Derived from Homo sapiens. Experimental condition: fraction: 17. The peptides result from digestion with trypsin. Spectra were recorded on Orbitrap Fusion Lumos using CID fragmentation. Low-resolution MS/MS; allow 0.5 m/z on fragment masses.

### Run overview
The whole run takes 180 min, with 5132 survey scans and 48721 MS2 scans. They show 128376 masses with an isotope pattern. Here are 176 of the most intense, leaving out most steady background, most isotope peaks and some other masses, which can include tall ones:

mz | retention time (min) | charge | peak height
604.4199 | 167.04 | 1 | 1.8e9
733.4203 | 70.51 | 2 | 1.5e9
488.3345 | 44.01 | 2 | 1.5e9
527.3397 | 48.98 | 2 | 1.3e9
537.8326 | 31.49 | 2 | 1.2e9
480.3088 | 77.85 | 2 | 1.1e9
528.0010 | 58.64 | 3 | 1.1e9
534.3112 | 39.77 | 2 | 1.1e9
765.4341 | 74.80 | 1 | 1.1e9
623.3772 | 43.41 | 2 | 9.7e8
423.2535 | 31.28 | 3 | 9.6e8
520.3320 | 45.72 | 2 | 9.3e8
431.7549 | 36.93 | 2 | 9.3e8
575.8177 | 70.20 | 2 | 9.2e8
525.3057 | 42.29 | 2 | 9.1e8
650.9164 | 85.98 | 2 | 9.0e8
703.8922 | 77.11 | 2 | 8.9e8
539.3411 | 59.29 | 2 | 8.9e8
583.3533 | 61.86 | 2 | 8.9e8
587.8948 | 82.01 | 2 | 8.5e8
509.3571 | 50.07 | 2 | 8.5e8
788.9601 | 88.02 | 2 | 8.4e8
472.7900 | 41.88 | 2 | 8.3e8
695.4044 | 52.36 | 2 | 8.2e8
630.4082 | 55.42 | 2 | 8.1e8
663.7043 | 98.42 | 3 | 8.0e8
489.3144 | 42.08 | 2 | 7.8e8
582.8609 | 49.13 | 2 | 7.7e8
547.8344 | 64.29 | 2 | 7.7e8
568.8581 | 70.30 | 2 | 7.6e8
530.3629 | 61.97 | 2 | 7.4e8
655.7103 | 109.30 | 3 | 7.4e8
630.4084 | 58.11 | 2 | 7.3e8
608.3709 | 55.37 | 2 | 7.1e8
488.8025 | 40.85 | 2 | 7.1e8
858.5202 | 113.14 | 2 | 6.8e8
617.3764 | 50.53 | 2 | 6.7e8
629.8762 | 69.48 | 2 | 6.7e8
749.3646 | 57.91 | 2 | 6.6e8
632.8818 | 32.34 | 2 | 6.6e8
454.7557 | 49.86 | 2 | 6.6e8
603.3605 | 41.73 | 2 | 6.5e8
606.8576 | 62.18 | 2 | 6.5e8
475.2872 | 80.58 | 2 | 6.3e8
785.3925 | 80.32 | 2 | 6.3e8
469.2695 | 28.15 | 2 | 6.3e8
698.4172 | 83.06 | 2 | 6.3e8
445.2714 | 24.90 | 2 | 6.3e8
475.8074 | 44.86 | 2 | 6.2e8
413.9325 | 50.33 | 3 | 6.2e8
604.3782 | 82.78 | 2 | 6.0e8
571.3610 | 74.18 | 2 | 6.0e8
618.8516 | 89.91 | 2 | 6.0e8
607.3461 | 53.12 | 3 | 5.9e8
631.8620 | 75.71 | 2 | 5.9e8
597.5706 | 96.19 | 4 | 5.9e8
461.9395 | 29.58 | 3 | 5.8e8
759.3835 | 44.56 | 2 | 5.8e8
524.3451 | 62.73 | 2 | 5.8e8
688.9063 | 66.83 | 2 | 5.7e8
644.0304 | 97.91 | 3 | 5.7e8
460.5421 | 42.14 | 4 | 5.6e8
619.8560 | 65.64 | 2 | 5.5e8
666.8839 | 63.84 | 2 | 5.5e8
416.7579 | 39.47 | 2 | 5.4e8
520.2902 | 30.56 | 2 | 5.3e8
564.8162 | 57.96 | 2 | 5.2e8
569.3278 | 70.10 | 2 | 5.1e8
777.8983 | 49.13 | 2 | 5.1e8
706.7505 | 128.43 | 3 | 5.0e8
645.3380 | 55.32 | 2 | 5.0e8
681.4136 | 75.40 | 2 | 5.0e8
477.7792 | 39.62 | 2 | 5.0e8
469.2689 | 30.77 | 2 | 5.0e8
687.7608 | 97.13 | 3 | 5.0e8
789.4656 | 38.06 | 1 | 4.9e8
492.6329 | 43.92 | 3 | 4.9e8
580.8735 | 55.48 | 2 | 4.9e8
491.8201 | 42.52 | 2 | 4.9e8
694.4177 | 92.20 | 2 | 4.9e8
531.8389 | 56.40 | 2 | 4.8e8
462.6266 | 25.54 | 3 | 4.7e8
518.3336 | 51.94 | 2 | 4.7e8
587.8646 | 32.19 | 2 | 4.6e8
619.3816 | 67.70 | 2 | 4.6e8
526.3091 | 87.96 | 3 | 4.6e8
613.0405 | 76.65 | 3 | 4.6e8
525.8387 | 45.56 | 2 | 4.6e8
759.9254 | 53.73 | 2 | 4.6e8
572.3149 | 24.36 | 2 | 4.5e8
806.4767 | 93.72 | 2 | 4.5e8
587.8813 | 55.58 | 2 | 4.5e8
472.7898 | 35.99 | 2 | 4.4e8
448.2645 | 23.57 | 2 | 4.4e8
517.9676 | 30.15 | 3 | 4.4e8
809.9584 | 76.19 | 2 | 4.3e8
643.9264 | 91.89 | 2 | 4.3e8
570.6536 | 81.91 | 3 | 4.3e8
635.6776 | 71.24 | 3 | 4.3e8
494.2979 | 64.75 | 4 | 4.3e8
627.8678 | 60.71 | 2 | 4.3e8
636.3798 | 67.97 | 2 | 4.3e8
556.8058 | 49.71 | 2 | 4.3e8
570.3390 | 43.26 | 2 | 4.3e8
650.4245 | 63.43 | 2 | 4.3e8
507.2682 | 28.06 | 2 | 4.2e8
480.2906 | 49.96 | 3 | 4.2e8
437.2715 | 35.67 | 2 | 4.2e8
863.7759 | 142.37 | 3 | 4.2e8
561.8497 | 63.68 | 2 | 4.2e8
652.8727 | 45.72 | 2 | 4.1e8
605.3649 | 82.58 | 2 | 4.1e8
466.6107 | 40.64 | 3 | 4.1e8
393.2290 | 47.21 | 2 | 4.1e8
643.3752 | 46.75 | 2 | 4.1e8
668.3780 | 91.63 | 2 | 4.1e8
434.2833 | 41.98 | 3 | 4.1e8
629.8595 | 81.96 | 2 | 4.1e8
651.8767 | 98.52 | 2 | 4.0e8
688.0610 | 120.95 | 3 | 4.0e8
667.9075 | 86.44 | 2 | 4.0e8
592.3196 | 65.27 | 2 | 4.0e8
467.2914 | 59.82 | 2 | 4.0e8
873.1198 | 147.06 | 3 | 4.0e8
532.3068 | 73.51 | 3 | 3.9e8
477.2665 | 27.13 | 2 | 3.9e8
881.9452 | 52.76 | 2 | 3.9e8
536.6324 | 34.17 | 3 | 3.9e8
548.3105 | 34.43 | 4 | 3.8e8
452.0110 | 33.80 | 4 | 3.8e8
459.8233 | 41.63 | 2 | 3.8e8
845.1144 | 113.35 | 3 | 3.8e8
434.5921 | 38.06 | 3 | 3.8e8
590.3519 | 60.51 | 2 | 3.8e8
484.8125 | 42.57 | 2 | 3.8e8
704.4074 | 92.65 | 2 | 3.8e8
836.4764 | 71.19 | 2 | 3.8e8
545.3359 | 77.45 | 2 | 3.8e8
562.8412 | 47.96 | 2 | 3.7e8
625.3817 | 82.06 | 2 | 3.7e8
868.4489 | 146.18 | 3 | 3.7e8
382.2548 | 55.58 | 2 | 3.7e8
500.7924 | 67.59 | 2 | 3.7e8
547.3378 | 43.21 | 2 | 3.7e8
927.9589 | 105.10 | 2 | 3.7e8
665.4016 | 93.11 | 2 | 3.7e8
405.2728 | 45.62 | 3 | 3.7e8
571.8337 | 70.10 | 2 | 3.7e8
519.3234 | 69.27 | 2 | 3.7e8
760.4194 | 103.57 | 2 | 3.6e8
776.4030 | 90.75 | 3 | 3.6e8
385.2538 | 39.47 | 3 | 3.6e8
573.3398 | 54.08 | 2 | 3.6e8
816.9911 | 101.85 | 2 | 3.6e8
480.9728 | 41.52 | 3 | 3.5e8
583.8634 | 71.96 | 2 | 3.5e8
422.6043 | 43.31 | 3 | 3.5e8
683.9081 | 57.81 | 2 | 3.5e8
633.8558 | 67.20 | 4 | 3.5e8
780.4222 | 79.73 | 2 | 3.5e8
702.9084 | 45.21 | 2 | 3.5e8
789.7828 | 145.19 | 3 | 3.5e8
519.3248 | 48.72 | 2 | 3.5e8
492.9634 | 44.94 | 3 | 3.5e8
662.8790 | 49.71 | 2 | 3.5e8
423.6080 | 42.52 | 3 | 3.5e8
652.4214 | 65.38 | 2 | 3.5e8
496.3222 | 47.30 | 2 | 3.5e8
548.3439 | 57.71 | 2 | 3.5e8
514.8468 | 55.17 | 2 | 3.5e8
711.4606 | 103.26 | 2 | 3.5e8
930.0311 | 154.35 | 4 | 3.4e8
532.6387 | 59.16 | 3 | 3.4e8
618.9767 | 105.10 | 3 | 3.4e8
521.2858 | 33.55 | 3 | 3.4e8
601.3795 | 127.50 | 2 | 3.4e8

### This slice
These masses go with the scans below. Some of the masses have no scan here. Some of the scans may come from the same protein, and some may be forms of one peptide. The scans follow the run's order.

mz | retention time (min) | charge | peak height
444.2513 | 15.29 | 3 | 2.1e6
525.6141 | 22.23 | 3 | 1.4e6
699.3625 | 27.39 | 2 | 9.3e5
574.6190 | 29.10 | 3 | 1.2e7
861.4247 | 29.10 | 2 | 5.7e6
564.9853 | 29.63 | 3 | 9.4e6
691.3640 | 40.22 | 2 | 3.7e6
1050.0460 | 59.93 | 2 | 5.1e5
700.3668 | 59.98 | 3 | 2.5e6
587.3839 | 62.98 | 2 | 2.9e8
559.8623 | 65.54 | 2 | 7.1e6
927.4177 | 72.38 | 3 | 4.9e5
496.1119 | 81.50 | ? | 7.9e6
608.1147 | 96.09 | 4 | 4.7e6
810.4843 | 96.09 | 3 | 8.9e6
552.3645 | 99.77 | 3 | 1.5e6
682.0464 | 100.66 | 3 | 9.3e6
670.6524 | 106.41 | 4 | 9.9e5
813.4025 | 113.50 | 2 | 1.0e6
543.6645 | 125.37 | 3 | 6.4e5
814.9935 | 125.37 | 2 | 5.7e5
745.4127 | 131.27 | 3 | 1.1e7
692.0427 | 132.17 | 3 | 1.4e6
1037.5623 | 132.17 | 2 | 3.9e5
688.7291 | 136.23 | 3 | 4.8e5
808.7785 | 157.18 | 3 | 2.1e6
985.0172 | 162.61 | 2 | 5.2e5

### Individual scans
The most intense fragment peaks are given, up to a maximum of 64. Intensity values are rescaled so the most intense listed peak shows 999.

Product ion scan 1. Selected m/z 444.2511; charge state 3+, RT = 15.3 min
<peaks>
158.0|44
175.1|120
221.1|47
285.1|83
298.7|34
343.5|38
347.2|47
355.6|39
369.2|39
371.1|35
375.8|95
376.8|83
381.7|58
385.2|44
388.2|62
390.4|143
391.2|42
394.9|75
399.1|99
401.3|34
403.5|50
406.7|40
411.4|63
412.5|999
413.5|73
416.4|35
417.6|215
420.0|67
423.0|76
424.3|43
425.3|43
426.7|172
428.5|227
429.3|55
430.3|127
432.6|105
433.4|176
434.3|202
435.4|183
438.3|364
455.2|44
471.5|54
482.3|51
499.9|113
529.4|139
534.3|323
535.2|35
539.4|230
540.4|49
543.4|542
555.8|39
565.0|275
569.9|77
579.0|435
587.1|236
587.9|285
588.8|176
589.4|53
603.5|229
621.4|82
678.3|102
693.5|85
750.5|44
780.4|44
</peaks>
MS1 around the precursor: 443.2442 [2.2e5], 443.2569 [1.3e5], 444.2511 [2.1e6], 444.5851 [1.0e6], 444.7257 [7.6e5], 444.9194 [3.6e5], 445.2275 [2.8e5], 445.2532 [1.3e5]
Marked peaks: 175.1: y1, 388.2: y9(2+), 390.4: y4 or b6-18(2+), 399.1: b6(2+), 430.3: y5-17, 438.3: parent-18(3+), 482.3: b2-17, 499.9: b9(2+), 534.3: y6, 535.2: y6 13C, 539.4: b3-17, 540.4: b3-17 13C, 543.4: b10(2+), 579.0: b11(2+), 621.4: y7, 678.3: y8, 693.5: b5-17
Assignment: [+229.1629]-RLGPGSSGGSAR - almost certain
From: Transmembrane protein 11, mitochondrial (TMEM11, P17152)

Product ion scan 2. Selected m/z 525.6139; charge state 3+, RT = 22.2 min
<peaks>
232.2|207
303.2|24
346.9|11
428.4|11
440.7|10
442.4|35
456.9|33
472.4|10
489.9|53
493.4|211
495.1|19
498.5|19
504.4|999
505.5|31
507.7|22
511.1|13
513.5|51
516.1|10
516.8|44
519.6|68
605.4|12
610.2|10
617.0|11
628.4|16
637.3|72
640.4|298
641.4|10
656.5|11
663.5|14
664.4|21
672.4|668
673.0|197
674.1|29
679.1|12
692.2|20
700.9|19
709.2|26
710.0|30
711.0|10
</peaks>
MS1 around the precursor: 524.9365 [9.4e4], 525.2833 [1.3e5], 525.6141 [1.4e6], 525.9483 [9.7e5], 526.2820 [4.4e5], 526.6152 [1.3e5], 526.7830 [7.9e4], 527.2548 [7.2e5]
Marked peaks: 232.2: y2, 442.4: b6(2+), 672.4: b10(2+)
Assignment: [+229.1629]-LAQNARPM[+15.9949]TDGR - almost certain
From: Protein FAM83G (FAM83G, A6ND36)

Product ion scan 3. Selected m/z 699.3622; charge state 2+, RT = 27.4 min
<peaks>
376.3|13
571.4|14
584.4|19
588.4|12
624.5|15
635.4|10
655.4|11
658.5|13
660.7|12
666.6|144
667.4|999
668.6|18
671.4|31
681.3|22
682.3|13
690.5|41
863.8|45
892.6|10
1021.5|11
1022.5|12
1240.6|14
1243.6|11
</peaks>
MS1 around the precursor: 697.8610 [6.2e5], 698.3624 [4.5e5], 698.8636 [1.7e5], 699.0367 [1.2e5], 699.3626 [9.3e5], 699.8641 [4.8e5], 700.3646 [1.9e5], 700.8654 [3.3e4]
Marked peaks: 376.3: y1, 690.5: parent-18(2+), 1022.5: b6
Assignment: [+229.1629]-M[+15.9949]EQC[+57.0215]VEK[+229.1629] - highly likely
From: Ras-related protein Rab-27B (RAB27B, O00194)

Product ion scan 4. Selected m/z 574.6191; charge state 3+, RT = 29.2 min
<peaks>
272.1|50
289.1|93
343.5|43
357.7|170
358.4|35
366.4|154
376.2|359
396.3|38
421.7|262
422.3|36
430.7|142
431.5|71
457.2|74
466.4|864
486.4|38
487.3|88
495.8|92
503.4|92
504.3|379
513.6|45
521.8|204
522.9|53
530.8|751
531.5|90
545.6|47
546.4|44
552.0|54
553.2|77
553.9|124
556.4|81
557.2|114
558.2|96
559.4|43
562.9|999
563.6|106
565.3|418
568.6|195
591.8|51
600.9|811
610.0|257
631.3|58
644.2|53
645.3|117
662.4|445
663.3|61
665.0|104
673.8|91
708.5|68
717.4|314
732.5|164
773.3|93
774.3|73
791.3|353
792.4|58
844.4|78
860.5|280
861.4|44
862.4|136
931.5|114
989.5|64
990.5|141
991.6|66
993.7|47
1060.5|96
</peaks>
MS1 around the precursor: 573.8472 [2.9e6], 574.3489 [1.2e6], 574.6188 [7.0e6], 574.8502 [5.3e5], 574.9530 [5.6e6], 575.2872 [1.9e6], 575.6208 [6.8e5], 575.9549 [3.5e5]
Marked peaks: 289.1: y2, 376.2: y3, 396.3: y7(2+), 457.2: b7-18(2+), 466.4: b7(2+), 495.8: y9(2+), 503.4: b2, 504.3: y4, 521.8: b8-18(2+), 530.8: b8(2+), 556.4: b3-18, 565.3: b9-18(2+), 600.9: b10-18(2+), 610.0: b10(2+), 631.3: b4, 645.3: y6-17, 662.4: y6, 663.3: y6 13C, 665.0: b11-18(2+), 673.8: b11(2+), 708.5: b12-18(2+), 717.4: b12(2+), 732.5: b5, 791.3: y7, 792.4: y7 13C, 844.4: y8-18, 860.5: b6, 861.4: b6 13C, 862.4: y8, 931.5: b7, 990.5: y9, 991.6: y9 13C, 1060.5: b8
Assignment: [+229.1629]-LC[+57.0215]AGTQAESAQSNR - almost certain
From: Glutamate-rich WD repeat-containing protein 1 (GRWD1, Q9BQ67)

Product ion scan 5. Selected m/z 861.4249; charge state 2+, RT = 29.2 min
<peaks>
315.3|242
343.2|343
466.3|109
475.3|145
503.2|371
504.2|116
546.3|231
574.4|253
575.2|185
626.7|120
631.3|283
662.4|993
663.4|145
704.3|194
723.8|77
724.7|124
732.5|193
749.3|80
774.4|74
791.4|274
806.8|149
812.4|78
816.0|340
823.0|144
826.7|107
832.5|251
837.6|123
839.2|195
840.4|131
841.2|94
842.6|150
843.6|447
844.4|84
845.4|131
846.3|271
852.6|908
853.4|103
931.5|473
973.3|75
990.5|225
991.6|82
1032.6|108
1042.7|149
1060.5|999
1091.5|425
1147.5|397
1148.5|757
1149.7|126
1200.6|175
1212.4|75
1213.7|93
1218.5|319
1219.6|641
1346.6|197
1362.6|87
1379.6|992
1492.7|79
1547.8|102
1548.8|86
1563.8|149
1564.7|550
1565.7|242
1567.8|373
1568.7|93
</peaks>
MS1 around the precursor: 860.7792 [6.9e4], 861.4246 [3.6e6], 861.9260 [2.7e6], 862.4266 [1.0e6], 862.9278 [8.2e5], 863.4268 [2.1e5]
The same neutral mass as scan 4, at another charge and at about the same time. Recurring here: that scan's b2, b4, b5, b7, b8, y6, y7 and y9.
Marked peaks: 315.3: a1, 343.2: b1, 475.3: a2, 503.2: b2, 546.3: a3, 574.4: b3, 631.3: b4, 662.4: y6, 663.4: y6 13C, 704.3: a5, 732.5: b5, 774.4: y7-17, 791.4: y7, 832.5: a6, 842.6: b6-18, 845.4: y8-17, 852.6: parent-18(2+), 931.5: b7, 973.3: y9-17, 990.5: y9, 991.6: y9 13C, 1060.5: b8, 1091.5: y10, 1147.5: b9, 1148.5: y11, 1149.7: y11 13C, 1200.6: b10-18, 1218.5: b10, 1219.6: y12, 1346.6: b11, 1362.6: y13-17, 1379.6: y13, 1547.8: b13, 1548.8: b13 13C
Assignment: [+229.1629]-LC[+57.0215]AGTQAESAQSNR - almost certain
From: Glutamate-rich WD repeat-containing protein 1 (GRWD1, Q9BQ67)

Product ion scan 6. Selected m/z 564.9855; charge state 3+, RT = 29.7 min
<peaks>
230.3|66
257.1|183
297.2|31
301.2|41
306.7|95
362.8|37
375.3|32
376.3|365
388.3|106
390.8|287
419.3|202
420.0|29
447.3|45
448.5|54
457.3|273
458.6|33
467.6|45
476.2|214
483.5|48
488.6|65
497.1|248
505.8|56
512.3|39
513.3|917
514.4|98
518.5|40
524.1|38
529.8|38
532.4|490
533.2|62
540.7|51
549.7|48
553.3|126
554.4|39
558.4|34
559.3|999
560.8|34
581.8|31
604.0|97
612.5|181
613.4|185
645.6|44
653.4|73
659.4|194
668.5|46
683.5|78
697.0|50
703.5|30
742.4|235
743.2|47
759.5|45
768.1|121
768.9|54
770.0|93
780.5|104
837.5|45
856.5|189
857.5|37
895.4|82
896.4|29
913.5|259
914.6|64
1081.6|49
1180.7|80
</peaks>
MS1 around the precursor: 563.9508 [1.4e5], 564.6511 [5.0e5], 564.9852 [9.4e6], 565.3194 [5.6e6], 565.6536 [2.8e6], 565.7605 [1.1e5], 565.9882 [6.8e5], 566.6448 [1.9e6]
Marked peaks: 257.1: y2(2+), 301.2: b1, 306.7: y3(2+), 376.3: y1, 388.3: b2, 390.8: y5(2+), 419.3: y6(2+), 457.3: a3 or b7(2+), 476.2: y7(2+), 505.8: b8(2+), 513.3: y2, 514.4: y2 13C, 532.4: b9-18(2+), 559.3: parent-18(3+), 581.8: b10-18(2+), 612.5: y3, 613.4: b4, 653.4: y10(2+), 659.4: b11(2+), 683.5: y4, 697.0: y11(2+), 742.4: b5, 780.5: y5, 837.5: y6, 856.5: b6, 857.5: b6 13C, 895.4: b7-18, 913.5: b7, 914.6: b7 13C, 1081.6: b9, 1180.7: b10
Assignment: [+229.1629]-ASPQENGPAVHK[+229.1629] - almost certain
From: Protein PRRC2B (PRRC2B, Q5JSZ5)

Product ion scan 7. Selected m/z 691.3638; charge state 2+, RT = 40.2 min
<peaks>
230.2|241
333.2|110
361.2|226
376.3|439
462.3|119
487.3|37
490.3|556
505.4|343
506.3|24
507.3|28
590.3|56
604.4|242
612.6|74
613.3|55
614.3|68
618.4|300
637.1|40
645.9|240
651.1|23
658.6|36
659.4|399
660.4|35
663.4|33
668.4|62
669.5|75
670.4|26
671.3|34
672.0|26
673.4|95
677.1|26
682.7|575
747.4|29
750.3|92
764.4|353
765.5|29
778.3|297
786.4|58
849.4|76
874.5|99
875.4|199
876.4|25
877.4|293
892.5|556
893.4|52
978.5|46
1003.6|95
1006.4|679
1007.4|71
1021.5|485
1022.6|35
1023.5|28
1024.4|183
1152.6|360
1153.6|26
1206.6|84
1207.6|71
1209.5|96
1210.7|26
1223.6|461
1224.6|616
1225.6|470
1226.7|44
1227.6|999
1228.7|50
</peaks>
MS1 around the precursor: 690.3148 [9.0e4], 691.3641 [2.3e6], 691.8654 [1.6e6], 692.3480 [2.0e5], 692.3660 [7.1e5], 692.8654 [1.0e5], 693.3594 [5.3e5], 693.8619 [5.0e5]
Marked peaks: 333.2: a1, 361.2: b1, 376.3: y1, 462.3: a2, 487.3: y2-18, 490.3: b2, 505.4: y2, 506.3: y2 13C, 590.3: a3, 604.4: y3, 618.4: b3, 682.7: parent-18(2+), 747.4: y4-17, 750.3: a4, 764.4: y4, 765.5: y4 13C, 778.3: b4, 849.4: a5, 874.5: y5-18, 875.4: y5-17, 876.4: y5-17 13C, 877.4: b5, 892.5: y5, 893.4: y5 13C, 978.5: a6, 1003.6: y6-18, 1006.4: b6, 1007.4: b6 13C, 1021.5: y6, 1022.6: y6 13C
Assignment: [+229.1629]-MEQC[+57.0215]VEK[+229.1629] - almost certain
From: Ras-related protein Rab-27B (RAB27B, O00194)

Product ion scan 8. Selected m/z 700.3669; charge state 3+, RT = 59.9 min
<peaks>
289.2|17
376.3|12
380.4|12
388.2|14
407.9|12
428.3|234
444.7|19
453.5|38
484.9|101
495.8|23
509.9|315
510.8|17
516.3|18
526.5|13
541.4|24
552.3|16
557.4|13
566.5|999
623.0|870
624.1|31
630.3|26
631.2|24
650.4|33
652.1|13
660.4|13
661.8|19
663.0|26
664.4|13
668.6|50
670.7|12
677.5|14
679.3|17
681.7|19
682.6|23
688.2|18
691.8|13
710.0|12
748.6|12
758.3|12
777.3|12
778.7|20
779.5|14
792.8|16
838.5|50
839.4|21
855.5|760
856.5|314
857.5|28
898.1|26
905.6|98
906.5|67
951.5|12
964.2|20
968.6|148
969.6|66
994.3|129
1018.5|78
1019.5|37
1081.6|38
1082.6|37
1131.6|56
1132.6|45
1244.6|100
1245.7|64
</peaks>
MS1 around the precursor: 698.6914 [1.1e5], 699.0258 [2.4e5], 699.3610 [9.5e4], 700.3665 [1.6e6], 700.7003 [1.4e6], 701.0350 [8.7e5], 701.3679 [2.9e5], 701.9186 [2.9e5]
Marked peaks: 428.3: y7(2+), 484.9: y8(2+), 509.9: b7(2+), 541.4: y9(2+), 566.5: b8(2+), 623.0: b9(2+), 630.3: y5, 838.5: y7-17, 839.4: y7-17 13C, 855.5: y7, 905.6: b6, 906.5: b6 13C, 968.6: y8, 969.6: y8 13C, 1018.5: b7, 1019.5: b7 13C, 1081.6: y9, 1131.6: b8, 1132.6: b8 13C, 1244.6: b9, 1245.7: b9 13C
Assignment: [+229.1629]-DANSC[+57.0215]QIIIPQNQVNR - almost certain
From: Rab GDP dissociation inhibitor beta (GDI2, P50395) (or a close relative)

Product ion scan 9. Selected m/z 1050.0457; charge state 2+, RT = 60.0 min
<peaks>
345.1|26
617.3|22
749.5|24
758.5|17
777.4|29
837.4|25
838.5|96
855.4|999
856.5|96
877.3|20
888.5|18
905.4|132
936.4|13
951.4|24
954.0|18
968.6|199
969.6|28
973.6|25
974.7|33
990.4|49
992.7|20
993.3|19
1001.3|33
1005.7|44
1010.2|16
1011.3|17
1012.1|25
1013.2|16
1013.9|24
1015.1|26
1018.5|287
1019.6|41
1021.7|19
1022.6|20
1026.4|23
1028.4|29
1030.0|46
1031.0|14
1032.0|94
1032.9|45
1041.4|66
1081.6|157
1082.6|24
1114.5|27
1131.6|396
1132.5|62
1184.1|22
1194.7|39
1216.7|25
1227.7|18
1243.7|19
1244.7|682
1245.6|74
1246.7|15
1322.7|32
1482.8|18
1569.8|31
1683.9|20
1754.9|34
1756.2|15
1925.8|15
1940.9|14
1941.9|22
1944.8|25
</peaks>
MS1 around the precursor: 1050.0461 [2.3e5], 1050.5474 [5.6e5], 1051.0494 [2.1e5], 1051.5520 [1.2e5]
The same neutral mass as scan 8, in a different charge state and at about the same time. The peaks in common include scan 8's b6, b7, b8, b9, y7, y8 and y9.
Marked peaks: 345.1: b1, 617.3: b4, 749.5: a5, 758.5: y6, 777.4: b5, 837.4: y7-18, 838.5: y7-17, 855.4: y7, 856.5: y7 13C, 905.4: b6, 951.4: y8-17, 968.6: y8, 969.6: y8 13C, 990.4: a7, 1018.5: b7, 1019.6: b7 13C, 1081.6: y9, 1082.6: y9 13C, 1114.5: b8-17, 1131.6: b8, 1132.5: b8 13C, 1194.7: y10, 1216.7: a9, 1244.7: b9, 1245.6: b9 13C, 1322.7: y11, 1569.8: y13, 1754.9: y15
Assignment: [+229.1629]-DANSC[+57.0215]QIIIPQNQVNR - almost certain
From: Rab GDP dissociation inhibitor beta (GDI2, P50395) (or a close relative)

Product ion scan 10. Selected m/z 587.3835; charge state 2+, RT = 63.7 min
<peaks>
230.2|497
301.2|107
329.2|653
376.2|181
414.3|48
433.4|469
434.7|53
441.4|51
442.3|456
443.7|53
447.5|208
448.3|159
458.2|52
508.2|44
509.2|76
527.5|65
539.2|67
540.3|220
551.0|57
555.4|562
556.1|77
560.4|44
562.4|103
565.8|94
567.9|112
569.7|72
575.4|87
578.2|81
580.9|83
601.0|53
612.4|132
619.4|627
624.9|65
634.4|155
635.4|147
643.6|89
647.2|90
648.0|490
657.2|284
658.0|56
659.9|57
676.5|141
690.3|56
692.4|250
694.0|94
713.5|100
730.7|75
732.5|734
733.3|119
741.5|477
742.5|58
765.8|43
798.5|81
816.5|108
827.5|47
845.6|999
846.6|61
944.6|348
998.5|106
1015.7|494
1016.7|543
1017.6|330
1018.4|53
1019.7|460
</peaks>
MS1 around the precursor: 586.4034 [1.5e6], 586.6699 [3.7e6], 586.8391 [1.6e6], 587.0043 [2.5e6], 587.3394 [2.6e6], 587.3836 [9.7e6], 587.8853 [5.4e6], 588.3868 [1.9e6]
Marked peaks: 301.2: a1 or y4-18(2+), 329.2: b1, 376.2: y1, 414.3: a2, 433.4: y2, 442.3: b2, 527.5: a3, 555.4: b3, 562.4: y3, 578.2: parent-18(2+), 612.4: b4, 619.4: y4, 713.5: a5, 732.5: y5, 741.5: b5, 742.5: b5 13C, 798.5: b6, 827.5: y6-18, 845.6: y6, 846.6: y6 13C
Assignment: [+229.1629]-VILGEGK[+229.1629] - almost certain
From: Caspase-8 (CASP8, Q14790)

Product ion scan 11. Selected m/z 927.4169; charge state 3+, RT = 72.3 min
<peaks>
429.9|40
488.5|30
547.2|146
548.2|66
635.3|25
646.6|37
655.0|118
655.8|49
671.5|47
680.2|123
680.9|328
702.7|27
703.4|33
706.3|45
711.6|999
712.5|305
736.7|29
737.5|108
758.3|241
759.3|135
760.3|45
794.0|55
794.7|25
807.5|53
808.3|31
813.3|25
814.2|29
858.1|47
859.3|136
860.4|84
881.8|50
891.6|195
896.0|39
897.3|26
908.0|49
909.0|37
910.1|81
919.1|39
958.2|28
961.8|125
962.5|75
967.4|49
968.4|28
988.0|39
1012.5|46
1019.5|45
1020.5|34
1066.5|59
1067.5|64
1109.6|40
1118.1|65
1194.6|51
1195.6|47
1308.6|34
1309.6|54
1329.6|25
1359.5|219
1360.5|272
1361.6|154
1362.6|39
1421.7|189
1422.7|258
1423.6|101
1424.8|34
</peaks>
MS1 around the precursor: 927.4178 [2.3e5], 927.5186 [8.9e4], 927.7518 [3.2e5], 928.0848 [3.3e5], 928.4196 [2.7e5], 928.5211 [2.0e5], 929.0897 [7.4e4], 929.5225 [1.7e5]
Marked peaks: 547.2: y4, 548.2: y4 13C, 635.3: b4, 655.0: b10(2+), 680.2: y11(2+), 706.3: b5, 711.6: b11(2+), 736.7: y12(2+), 758.3: y6, 759.3: y6 13C, 794.0: y13(2+), 807.5: b6, 858.1: y14(2+), 859.3: y7, 860.4: y7 13C, 961.8: b15(2+), 967.4: b7, 968.4: b7 13C, 1019.5: y8, 1020.5: y8 13C, 1066.5: b8, 1194.6: b9, 1195.6: b9 13C, 1308.6: b10, 1359.5: y11, 1421.7: b11
Assignment: [+229.1629]-NSGFATC[+57.0215]VQNLPDQC[+57.0215]TPNPC[+57.0215]DR - almost certain
From: Growth arrest-specific protein 6 (GAS6, Q14393)

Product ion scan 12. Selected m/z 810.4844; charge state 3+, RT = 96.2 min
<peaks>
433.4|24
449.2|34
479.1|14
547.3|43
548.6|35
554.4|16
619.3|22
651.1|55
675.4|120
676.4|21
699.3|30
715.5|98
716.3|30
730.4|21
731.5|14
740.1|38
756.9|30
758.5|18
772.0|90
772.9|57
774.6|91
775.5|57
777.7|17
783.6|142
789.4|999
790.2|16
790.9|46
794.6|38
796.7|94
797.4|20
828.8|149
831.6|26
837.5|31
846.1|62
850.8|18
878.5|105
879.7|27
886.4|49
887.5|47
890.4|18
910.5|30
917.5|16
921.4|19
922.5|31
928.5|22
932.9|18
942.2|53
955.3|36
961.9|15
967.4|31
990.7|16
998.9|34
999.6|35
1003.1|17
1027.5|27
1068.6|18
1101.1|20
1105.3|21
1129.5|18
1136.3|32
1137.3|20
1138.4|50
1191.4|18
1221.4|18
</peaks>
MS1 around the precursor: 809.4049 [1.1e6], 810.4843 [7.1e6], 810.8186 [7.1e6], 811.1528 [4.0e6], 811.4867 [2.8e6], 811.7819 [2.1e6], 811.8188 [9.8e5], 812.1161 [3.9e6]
Marked peaks: 433.4: y2, 547.3: y3, 651.1: b7(2+), 675.4: y4, 676.4: y4 13C, 715.5: b8(2+), 772.0: b9(2+), 774.6: y5, 775.5: y5 13C, 828.8: b10(2+), 878.5: b11(2+), 942.2: b12(2+)
Assignment: [+229.1629]-M[+15.9949]LNK[+229.1629]PIEEIIVQNGK[+229.1629] - highly likely; or [+229.1629]-MLNK[+229.1629]P[+15.9949]IEEIIVQNGK[+229.1629] - less likely
The site of the modification is ambiguous.
From: Rab GDP dissociation inhibitor beta (GDI2, P50395)

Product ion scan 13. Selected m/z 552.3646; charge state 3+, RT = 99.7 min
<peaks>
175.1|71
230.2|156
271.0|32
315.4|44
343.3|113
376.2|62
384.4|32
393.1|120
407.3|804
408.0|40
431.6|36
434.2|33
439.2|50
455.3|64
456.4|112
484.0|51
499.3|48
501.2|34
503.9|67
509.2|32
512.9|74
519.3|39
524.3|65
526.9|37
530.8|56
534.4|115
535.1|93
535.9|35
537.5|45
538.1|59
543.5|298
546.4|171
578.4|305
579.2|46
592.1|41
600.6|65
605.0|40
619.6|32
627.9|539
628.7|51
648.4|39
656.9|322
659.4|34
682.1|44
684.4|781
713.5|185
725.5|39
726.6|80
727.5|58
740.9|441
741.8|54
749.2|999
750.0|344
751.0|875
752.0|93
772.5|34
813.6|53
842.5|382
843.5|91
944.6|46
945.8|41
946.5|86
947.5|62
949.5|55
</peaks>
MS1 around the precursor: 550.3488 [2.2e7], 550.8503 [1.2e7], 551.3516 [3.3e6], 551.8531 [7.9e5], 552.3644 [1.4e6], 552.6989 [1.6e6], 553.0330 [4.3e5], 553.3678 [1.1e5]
Marked peaks: 175.1: y1, 315.4: a1, 343.3: b1, 407.3: b3(2+), 456.4: b2, 512.9: b6(2+), 546.4: parent-18(3+), 578.4: b7(2+), 600.6: y9(2+), 627.9: b8(2+), 656.9: y10(2+), 684.4: b9(2+), 740.9: b10(2+), 813.6: b3, 842.5: y8, 843.5: y8 13C
Assignment: [+229.1629]-LLK[+229.1629]PGGMVLLR - almost certain
From: tRNA N(3)-cytidine methyltransferase METTL2B (METTL2B, Q6P1Q9)

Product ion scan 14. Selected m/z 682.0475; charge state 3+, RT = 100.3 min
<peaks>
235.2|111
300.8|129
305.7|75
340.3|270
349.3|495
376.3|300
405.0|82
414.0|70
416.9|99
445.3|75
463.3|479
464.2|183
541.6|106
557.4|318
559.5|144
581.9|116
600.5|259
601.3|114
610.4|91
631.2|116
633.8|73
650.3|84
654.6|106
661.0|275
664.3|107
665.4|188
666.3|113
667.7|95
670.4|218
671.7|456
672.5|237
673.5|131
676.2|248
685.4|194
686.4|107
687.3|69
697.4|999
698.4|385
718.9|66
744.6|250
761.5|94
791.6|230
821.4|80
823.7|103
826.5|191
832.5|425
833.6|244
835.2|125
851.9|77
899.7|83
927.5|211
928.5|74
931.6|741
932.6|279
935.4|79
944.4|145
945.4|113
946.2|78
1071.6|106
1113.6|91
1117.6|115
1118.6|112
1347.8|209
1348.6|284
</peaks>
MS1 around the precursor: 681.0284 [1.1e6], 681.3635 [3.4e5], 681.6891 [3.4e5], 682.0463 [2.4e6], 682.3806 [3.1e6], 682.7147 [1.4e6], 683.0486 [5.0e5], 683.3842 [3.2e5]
Marked peaks: 300.8: y3(2+), 349.3: y4(2+), 376.3: y1, 414.0: y5(2+), 416.9: b6(2+), 445.3: y2-18, 463.3: y2, 464.2: y2 13C, 557.4: b3 or y7(2+), 559.5: b8(2+), 665.4: b10-18(2+), 676.2: parent-18(3+), 685.4: b5, 686.4: b5 13C, 697.4: y4, 698.4: y4 13C, 744.6: y11(2+), 791.6: b12(2+), 826.5: y5, 832.5: b6, 833.6: b6 13C, 835.2: b13(2+), 851.9: y13(2+), 927.5: y6, 928.5: y6 13C, 931.6: b7, 932.6: b7 13C, 1113.6: y7, 1117.6: b8, 1347.8: b10
Assignment: [+229.1629]-LVDAGFVWTEPHSK[+229.1629] - almost certain
From: 60S ribosomal export protein NMD3 (NMD3, Q96D46)

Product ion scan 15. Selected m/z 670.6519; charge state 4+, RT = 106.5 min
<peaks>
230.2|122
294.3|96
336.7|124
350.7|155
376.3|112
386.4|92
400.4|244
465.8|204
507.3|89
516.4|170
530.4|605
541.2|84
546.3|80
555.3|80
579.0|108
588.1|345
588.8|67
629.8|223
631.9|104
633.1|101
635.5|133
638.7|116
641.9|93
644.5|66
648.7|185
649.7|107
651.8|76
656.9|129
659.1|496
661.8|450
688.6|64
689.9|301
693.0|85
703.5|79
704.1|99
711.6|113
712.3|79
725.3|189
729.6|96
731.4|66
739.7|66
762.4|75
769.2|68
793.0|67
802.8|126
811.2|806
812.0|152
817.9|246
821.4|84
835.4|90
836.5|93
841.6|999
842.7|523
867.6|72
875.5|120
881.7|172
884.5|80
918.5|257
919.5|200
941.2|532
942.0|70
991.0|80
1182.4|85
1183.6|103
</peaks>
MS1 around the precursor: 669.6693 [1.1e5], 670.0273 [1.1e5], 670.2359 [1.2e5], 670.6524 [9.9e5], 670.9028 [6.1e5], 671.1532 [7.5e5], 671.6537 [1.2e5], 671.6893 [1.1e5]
Marked peaks: 294.3: b1(2+), 376.3: y1, 400.4: b3(2+), 465.8: b4(2+), 507.3: y2, 530.4: b5(2+), 541.2: y9(3+), 579.0: b6(2+), 588.1: b9(3+), 635.5: y3, 638.7: y6(2+), 712.3: y7(2+), 725.3: b12(3+), 762.4: y8(2+), 811.2: y9(2+), 821.4: y4, 875.5: y10(2+), 881.7: b9(2+), 918.5: y5, 941.2: y11(2+), 991.0: y12(2+)
Assignment: [+229.1629]-K[+229.1629]LVMEPTFK[+229.1629]PWQMK[+229.1629] - almost certain
From: Presequence protease, mitochondrial (PITRM1, Q5JRX3)

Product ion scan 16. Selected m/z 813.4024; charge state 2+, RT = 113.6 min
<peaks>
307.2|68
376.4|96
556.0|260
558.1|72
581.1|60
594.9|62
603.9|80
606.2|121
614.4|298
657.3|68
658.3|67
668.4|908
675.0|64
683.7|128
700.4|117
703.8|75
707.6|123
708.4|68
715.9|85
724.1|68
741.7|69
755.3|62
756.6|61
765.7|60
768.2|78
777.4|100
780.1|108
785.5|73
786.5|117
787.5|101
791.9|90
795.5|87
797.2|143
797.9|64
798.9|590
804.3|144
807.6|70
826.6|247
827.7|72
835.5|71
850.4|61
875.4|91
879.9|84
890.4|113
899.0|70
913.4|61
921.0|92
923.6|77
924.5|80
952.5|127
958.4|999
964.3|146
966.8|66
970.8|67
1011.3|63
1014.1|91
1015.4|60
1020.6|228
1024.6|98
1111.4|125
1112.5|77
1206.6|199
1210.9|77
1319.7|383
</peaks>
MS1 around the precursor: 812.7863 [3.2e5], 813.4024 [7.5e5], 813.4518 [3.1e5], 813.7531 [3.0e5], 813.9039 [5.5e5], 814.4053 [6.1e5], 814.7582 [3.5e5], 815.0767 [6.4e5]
Marked peaks: 307.2: y2, 606.2: y4, 668.4: b3, 804.3: parent-18(2+), 958.4: y8, 1020.6: b7, 1206.6: b8, 1319.7: b9
Assignment: [+229.1629]-YFQPPGTWIQC[+57.0215] - almost certain
From: 60S ribosomal export protein NMD3 (NMD3, Q96D46)

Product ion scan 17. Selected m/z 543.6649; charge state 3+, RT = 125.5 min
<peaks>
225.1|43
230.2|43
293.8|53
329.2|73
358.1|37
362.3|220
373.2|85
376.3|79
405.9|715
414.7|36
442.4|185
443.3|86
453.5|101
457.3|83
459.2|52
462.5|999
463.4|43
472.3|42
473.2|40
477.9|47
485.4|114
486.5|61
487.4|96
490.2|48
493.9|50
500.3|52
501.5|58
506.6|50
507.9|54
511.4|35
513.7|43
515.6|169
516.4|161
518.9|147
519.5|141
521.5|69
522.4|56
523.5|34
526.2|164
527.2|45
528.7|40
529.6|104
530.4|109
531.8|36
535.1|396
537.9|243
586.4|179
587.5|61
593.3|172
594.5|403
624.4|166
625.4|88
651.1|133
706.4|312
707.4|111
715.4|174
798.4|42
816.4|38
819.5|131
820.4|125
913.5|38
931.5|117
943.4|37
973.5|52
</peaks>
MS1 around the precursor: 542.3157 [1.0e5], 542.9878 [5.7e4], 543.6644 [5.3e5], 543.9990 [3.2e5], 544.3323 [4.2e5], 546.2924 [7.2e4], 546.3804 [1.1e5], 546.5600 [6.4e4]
Marked peaks: 293.8: y3(2+), 329.2: b1, 362.3: y4(2+), 376.3: y1, 405.9: y5(2+), 442.4: b2, 462.5: y6(2+), 472.3: y2-17, 518.9: y7(2+), 537.9: parent-18(3+), 586.4: y3, 587.5: y3 13C, 593.3: b3, 594.5: y8(2+), 651.1: y9(2+), 706.4: b4, 707.4: b4 13C, 819.5: b5
Assignment: [+229.1629]-VIC[+47.9847]ILSHPIK[+229.1629] - highly likely
From: Rab GDP dissociation inhibitor beta (GDI2, P50395)

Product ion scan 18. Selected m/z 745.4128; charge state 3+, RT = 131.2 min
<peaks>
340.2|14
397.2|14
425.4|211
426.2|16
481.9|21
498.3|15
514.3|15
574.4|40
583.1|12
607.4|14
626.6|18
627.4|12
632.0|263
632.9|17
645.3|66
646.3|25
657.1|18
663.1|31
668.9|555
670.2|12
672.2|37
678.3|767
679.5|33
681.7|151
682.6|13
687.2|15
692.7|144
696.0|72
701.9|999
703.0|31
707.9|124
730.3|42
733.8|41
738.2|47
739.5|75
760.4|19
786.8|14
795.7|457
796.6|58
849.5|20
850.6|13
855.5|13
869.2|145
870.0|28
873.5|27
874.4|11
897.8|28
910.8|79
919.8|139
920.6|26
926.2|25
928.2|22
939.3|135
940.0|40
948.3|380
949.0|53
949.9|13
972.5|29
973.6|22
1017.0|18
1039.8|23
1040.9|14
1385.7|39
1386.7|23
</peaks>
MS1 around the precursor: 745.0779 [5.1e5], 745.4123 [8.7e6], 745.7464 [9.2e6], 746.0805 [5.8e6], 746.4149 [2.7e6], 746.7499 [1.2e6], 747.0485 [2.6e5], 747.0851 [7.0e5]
Marked peaks: 425.4: b3(2+), 481.9: b4(2+), 574.4: b6(2+), 632.0: b7(2+), 645.3: y6, 646.3: y6 13C, 678.3: b14(3+), 681.7: b8(2+), 701.9: b15(3+), 738.2: b9(2+), 739.5: parent-18(3+), 795.7: b10(2+), 849.5: b3, 850.6: b3 13C, 869.2: b11(2+), 873.5: y8, 874.4: y8 13C, 919.8: b12(2+), 939.3: b13-18(2+), 948.3: b13(2+), 972.5: y9, 973.6: y9 13C, 1385.7: y13, 1386.7: y13 13C
Assignment: [+229.1629]-K[+229.1629]FDLGQDVIDFTGHAL - almost certain
From: Rab GDP dissociation inhibitor beta (GDI2, P50395) (or a close relative)

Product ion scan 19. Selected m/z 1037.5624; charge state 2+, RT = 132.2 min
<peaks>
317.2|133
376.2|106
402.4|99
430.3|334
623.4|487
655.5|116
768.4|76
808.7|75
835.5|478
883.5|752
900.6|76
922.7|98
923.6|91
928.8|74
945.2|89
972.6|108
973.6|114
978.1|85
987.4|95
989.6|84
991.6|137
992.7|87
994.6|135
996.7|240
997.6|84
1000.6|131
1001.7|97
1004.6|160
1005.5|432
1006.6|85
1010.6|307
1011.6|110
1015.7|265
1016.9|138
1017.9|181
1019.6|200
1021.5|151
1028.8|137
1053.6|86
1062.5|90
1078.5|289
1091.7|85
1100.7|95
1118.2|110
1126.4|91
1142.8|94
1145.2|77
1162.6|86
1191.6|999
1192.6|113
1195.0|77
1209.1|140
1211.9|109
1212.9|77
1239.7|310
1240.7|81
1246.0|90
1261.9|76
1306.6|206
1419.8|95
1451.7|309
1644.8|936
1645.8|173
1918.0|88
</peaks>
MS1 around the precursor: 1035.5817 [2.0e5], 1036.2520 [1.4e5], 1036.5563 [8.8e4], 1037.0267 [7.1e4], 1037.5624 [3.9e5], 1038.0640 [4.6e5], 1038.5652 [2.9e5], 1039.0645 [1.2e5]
Marked peaks: 317.2: b1, 402.4: a2, 430.3: b2, 623.4: y5, 655.5: b4, 768.4: b5, 835.5: y7, 883.5: b6, 996.7: b7, 997.6: b7 13C, 1021.5: y8, 1028.8: parent-18(2+), 1053.6: b8, 1078.5: y9, 1191.6: y10, 1192.6: y10 13C, 1239.7: b9, 1240.7: b9 13C, 1306.6: y11, 1419.8: y12, 1451.7: b11, 1644.8: y14, 1645.8: y14 13C
Assignment: [+229.1629]-SIPQLDLGWPDTIAYR - almost certain
From: Protein FAM83G (FAM83G, A6ND36)

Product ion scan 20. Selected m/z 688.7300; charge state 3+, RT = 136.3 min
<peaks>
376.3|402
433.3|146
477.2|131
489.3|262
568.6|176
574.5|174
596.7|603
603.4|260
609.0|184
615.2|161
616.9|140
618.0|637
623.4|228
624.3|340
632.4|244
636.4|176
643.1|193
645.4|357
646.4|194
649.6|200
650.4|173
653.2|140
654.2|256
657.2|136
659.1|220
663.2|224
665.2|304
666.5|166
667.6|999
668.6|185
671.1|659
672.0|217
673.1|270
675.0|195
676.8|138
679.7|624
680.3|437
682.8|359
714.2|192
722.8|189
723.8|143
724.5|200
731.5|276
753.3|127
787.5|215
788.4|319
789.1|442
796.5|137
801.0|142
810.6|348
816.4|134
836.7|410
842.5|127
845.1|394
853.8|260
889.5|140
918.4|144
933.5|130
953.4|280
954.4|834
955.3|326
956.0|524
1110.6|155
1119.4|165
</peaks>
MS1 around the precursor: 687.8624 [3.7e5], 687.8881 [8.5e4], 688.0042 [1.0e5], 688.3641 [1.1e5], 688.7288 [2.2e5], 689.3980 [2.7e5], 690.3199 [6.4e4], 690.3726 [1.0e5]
Marked peaks: 376.3: y1, 489.3: y2, 667.6: b9(2+), 682.8: parent-18(3+), 731.5: y4, 788.4: b11(2+), 796.5: y11(2+), 842.5: y5-18, 845.1: b12(2+), 853.8: y12(2+)
Assignment: [+229.1629]-ENIRDFLSELELK[+229.1629] - highly likely
From: Protein FAM83G (FAM83G, A6ND36)

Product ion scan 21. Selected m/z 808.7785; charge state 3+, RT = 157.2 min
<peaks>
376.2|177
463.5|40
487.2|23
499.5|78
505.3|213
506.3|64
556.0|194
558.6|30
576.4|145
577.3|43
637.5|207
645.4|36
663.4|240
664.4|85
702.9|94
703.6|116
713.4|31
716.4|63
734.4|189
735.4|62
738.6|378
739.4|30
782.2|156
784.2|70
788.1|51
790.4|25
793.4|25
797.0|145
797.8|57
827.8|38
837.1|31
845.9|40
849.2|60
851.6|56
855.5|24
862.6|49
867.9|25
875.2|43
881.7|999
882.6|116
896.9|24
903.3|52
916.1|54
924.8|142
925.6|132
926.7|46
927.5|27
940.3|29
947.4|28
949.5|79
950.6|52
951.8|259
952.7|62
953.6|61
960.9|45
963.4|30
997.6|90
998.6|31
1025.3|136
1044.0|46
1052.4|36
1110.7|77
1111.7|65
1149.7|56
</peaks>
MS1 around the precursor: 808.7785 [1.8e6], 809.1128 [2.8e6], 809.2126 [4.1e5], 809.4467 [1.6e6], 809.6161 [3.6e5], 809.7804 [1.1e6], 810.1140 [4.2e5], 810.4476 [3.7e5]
Marked peaks: 376.2: y1, 505.3: y2, 506.3: y2 13C, 556.0: b10(2+), 576.4: y3 or y9(2+), 637.5: b11(2+), 645.4: y4-18, 663.4: y4, 664.4: y4 13C, 702.9: b12(2+), 713.4: b5, 716.4: y5-18, 734.4: y5, 735.4: y5 13C, 738.6: b13(2+), 782.2: b14(2+), 845.9: b15(2+), 855.5: b7, 862.6: y6, 881.7: b16(2+), 924.8: b17(2+), 951.8: b18-18(2+), 997.6: b9, 998.6: b9 13C, 1025.3: b19(2+), 1110.7: b10, 1111.7: b10 13C
Assignment: [+229.1629]-SPISVAAAAIYMASQASAEK[+229.1629] - almost certain
From: Transcription initiation factor IIB (GTF2B, Q00403)

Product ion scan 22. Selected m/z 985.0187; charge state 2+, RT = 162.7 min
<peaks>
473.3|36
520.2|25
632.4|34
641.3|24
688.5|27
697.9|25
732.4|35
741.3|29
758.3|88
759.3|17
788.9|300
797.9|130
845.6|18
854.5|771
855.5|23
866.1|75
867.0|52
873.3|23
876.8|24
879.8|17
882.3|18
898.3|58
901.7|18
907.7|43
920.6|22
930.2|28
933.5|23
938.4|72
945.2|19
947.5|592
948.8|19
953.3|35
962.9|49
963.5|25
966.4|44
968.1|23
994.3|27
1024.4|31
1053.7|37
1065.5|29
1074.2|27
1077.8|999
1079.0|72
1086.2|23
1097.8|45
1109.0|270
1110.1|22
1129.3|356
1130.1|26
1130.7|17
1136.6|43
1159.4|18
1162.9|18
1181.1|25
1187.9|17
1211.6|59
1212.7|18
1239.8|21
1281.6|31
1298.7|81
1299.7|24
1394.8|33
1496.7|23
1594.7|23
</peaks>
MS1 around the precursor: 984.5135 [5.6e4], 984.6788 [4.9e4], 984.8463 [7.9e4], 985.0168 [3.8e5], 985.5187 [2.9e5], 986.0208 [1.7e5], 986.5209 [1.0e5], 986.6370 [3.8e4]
Marked peaks: 473.3: b3, 688.5: y6, 758.3: b6, 759.3: b6 13C, 966.4: b8-18, 1211.6: y11, 1212.7: y11 13C, 1281.6: b11, 1394.8: b12, 1496.7: y14, 1594.7: b14
Assignment: [+229.1629]-GADPGMPEPTVLSLLWG - highly likely
From: Mitochondrial import receptor subunit TOM7 homolog (TOMM7, Q9P0U1)

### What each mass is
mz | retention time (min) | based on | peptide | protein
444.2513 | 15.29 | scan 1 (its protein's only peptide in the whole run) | [+229.1629]-RLGPGSSGGSAR | TMEM11 (rests on one peptide)
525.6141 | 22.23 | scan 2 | [+229.1629]-LAQNARPM[+15.9949]TDGR | FAM83G
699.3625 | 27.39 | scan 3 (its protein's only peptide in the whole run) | [+229.1629]-M[+15.9949]EQC[+57.0215]VEK[+229.1629] | RAB27B (rests on one peptide)
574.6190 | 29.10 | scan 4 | [+229.1629]-LC[+57.0215]AGTQAESAQSNR | GRWD1
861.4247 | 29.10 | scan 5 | [+229.1629]-LC[+57.0215]AGTQAESAQSNR | GRWD1
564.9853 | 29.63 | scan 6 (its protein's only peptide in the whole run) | [+229.1629]-ASPQENGPAVHK[+229.1629] | PRRC2B (rests on one peptide)
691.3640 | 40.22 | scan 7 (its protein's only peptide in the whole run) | [+229.1629]-MEQC[+57.0215]VEK[+229.1629] | RAB27B (rests on one peptide)
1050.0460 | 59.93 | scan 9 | [+229.1629]-DANSC[+57.0215]QIIIPQNQVNR | GDI2 (or a close relative)
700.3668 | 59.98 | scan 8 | [+229.1629]-DANSC[+57.0215]QIIIPQNQVNR | GDI2 (or a close relative)
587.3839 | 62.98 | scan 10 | [+229.1629]-VILGEGK[+229.1629] | CASP8
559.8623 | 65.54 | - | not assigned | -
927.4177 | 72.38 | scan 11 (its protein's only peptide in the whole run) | [+229.1629]-NSGFATC[+57.0215]VQNLPDQC[+57.0215]TPNPC[+57.0215]DR | GAS6 (rests on one peptide)
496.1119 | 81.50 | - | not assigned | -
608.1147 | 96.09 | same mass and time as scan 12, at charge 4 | [+229.1629]-M[+15.9949]LNK[+229.1629]PIEEIIVQNGK[+229.1629] (site uncertain) | GDI2
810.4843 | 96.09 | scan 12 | [+229.1629]-M[+15.9949]LNK[+229.1629]PIEEIIVQNGK[+229.1629] (site uncertain) | GDI2
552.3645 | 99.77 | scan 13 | [+229.1629]-LLK[+229.1629]PGGMVLLR | METTL2B
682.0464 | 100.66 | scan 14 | [+229.1629]-LVDAGFVWTEPHSK[+229.1629] | NMD3
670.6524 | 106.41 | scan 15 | [+229.1629]-K[+229.1629]LVMEPTFK[+229.1629]PWQMK[+229.1629] | PITRM1
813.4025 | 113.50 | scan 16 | [+229.1629]-YFQPPGTWIQC[+57.0215] | NMD3
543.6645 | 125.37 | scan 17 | [+229.1629]-VIC[+47.9847]ILSHPIK[+229.1629] | GDI2
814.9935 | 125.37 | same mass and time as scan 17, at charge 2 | [+229.1629]-VIC[+47.9847]ILSHPIK[+229.1629] | GDI2
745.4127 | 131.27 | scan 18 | [+229.1629]-K[+229.1629]FDLGQDVIDFTGHAL | GDI2 (or a close relative)
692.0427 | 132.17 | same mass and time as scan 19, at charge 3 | [+229.1629]-SIPQLDLGWPDTIAYR | FAM83G
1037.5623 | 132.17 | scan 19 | [+229.1629]-SIPQLDLGWPDTIAYR | FAM83G
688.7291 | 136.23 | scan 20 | [+229.1629]-ENIRDFLSELELK[+229.1629] | FAM83G
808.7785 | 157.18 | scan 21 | [+229.1629]-SPISVAAAAIYMASQASAEK[+229.1629] | GTF2B
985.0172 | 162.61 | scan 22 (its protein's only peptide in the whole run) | [+229.1629]-GADPGMPEPTVLSLLWG | TOMM7 (rests on one peptide)

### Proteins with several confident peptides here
- Scans 2, 19 and 20: 3 peptides of Protein FAM83G (FAM83G, A6ND36). These scans cover residues 53-65, 127-142 and 763-774 of its 823 residues.
- Scans 8, 9, 12, 17 and 18: 4 peptides of Rab GDP dissociation inhibitor beta (GDI2, P50395). These scans cover residues 174-189, 250-264, 300-309 and 313-328 of its 445 residues. 2 of the peptides could also come from a close relative.
- Scans 14 and 16: 2 peptides of 60S ribosomal export protein NMD3 (NMD3, Q96D46). These scans cover residues 61-71 and 95-108 of its 503 residues.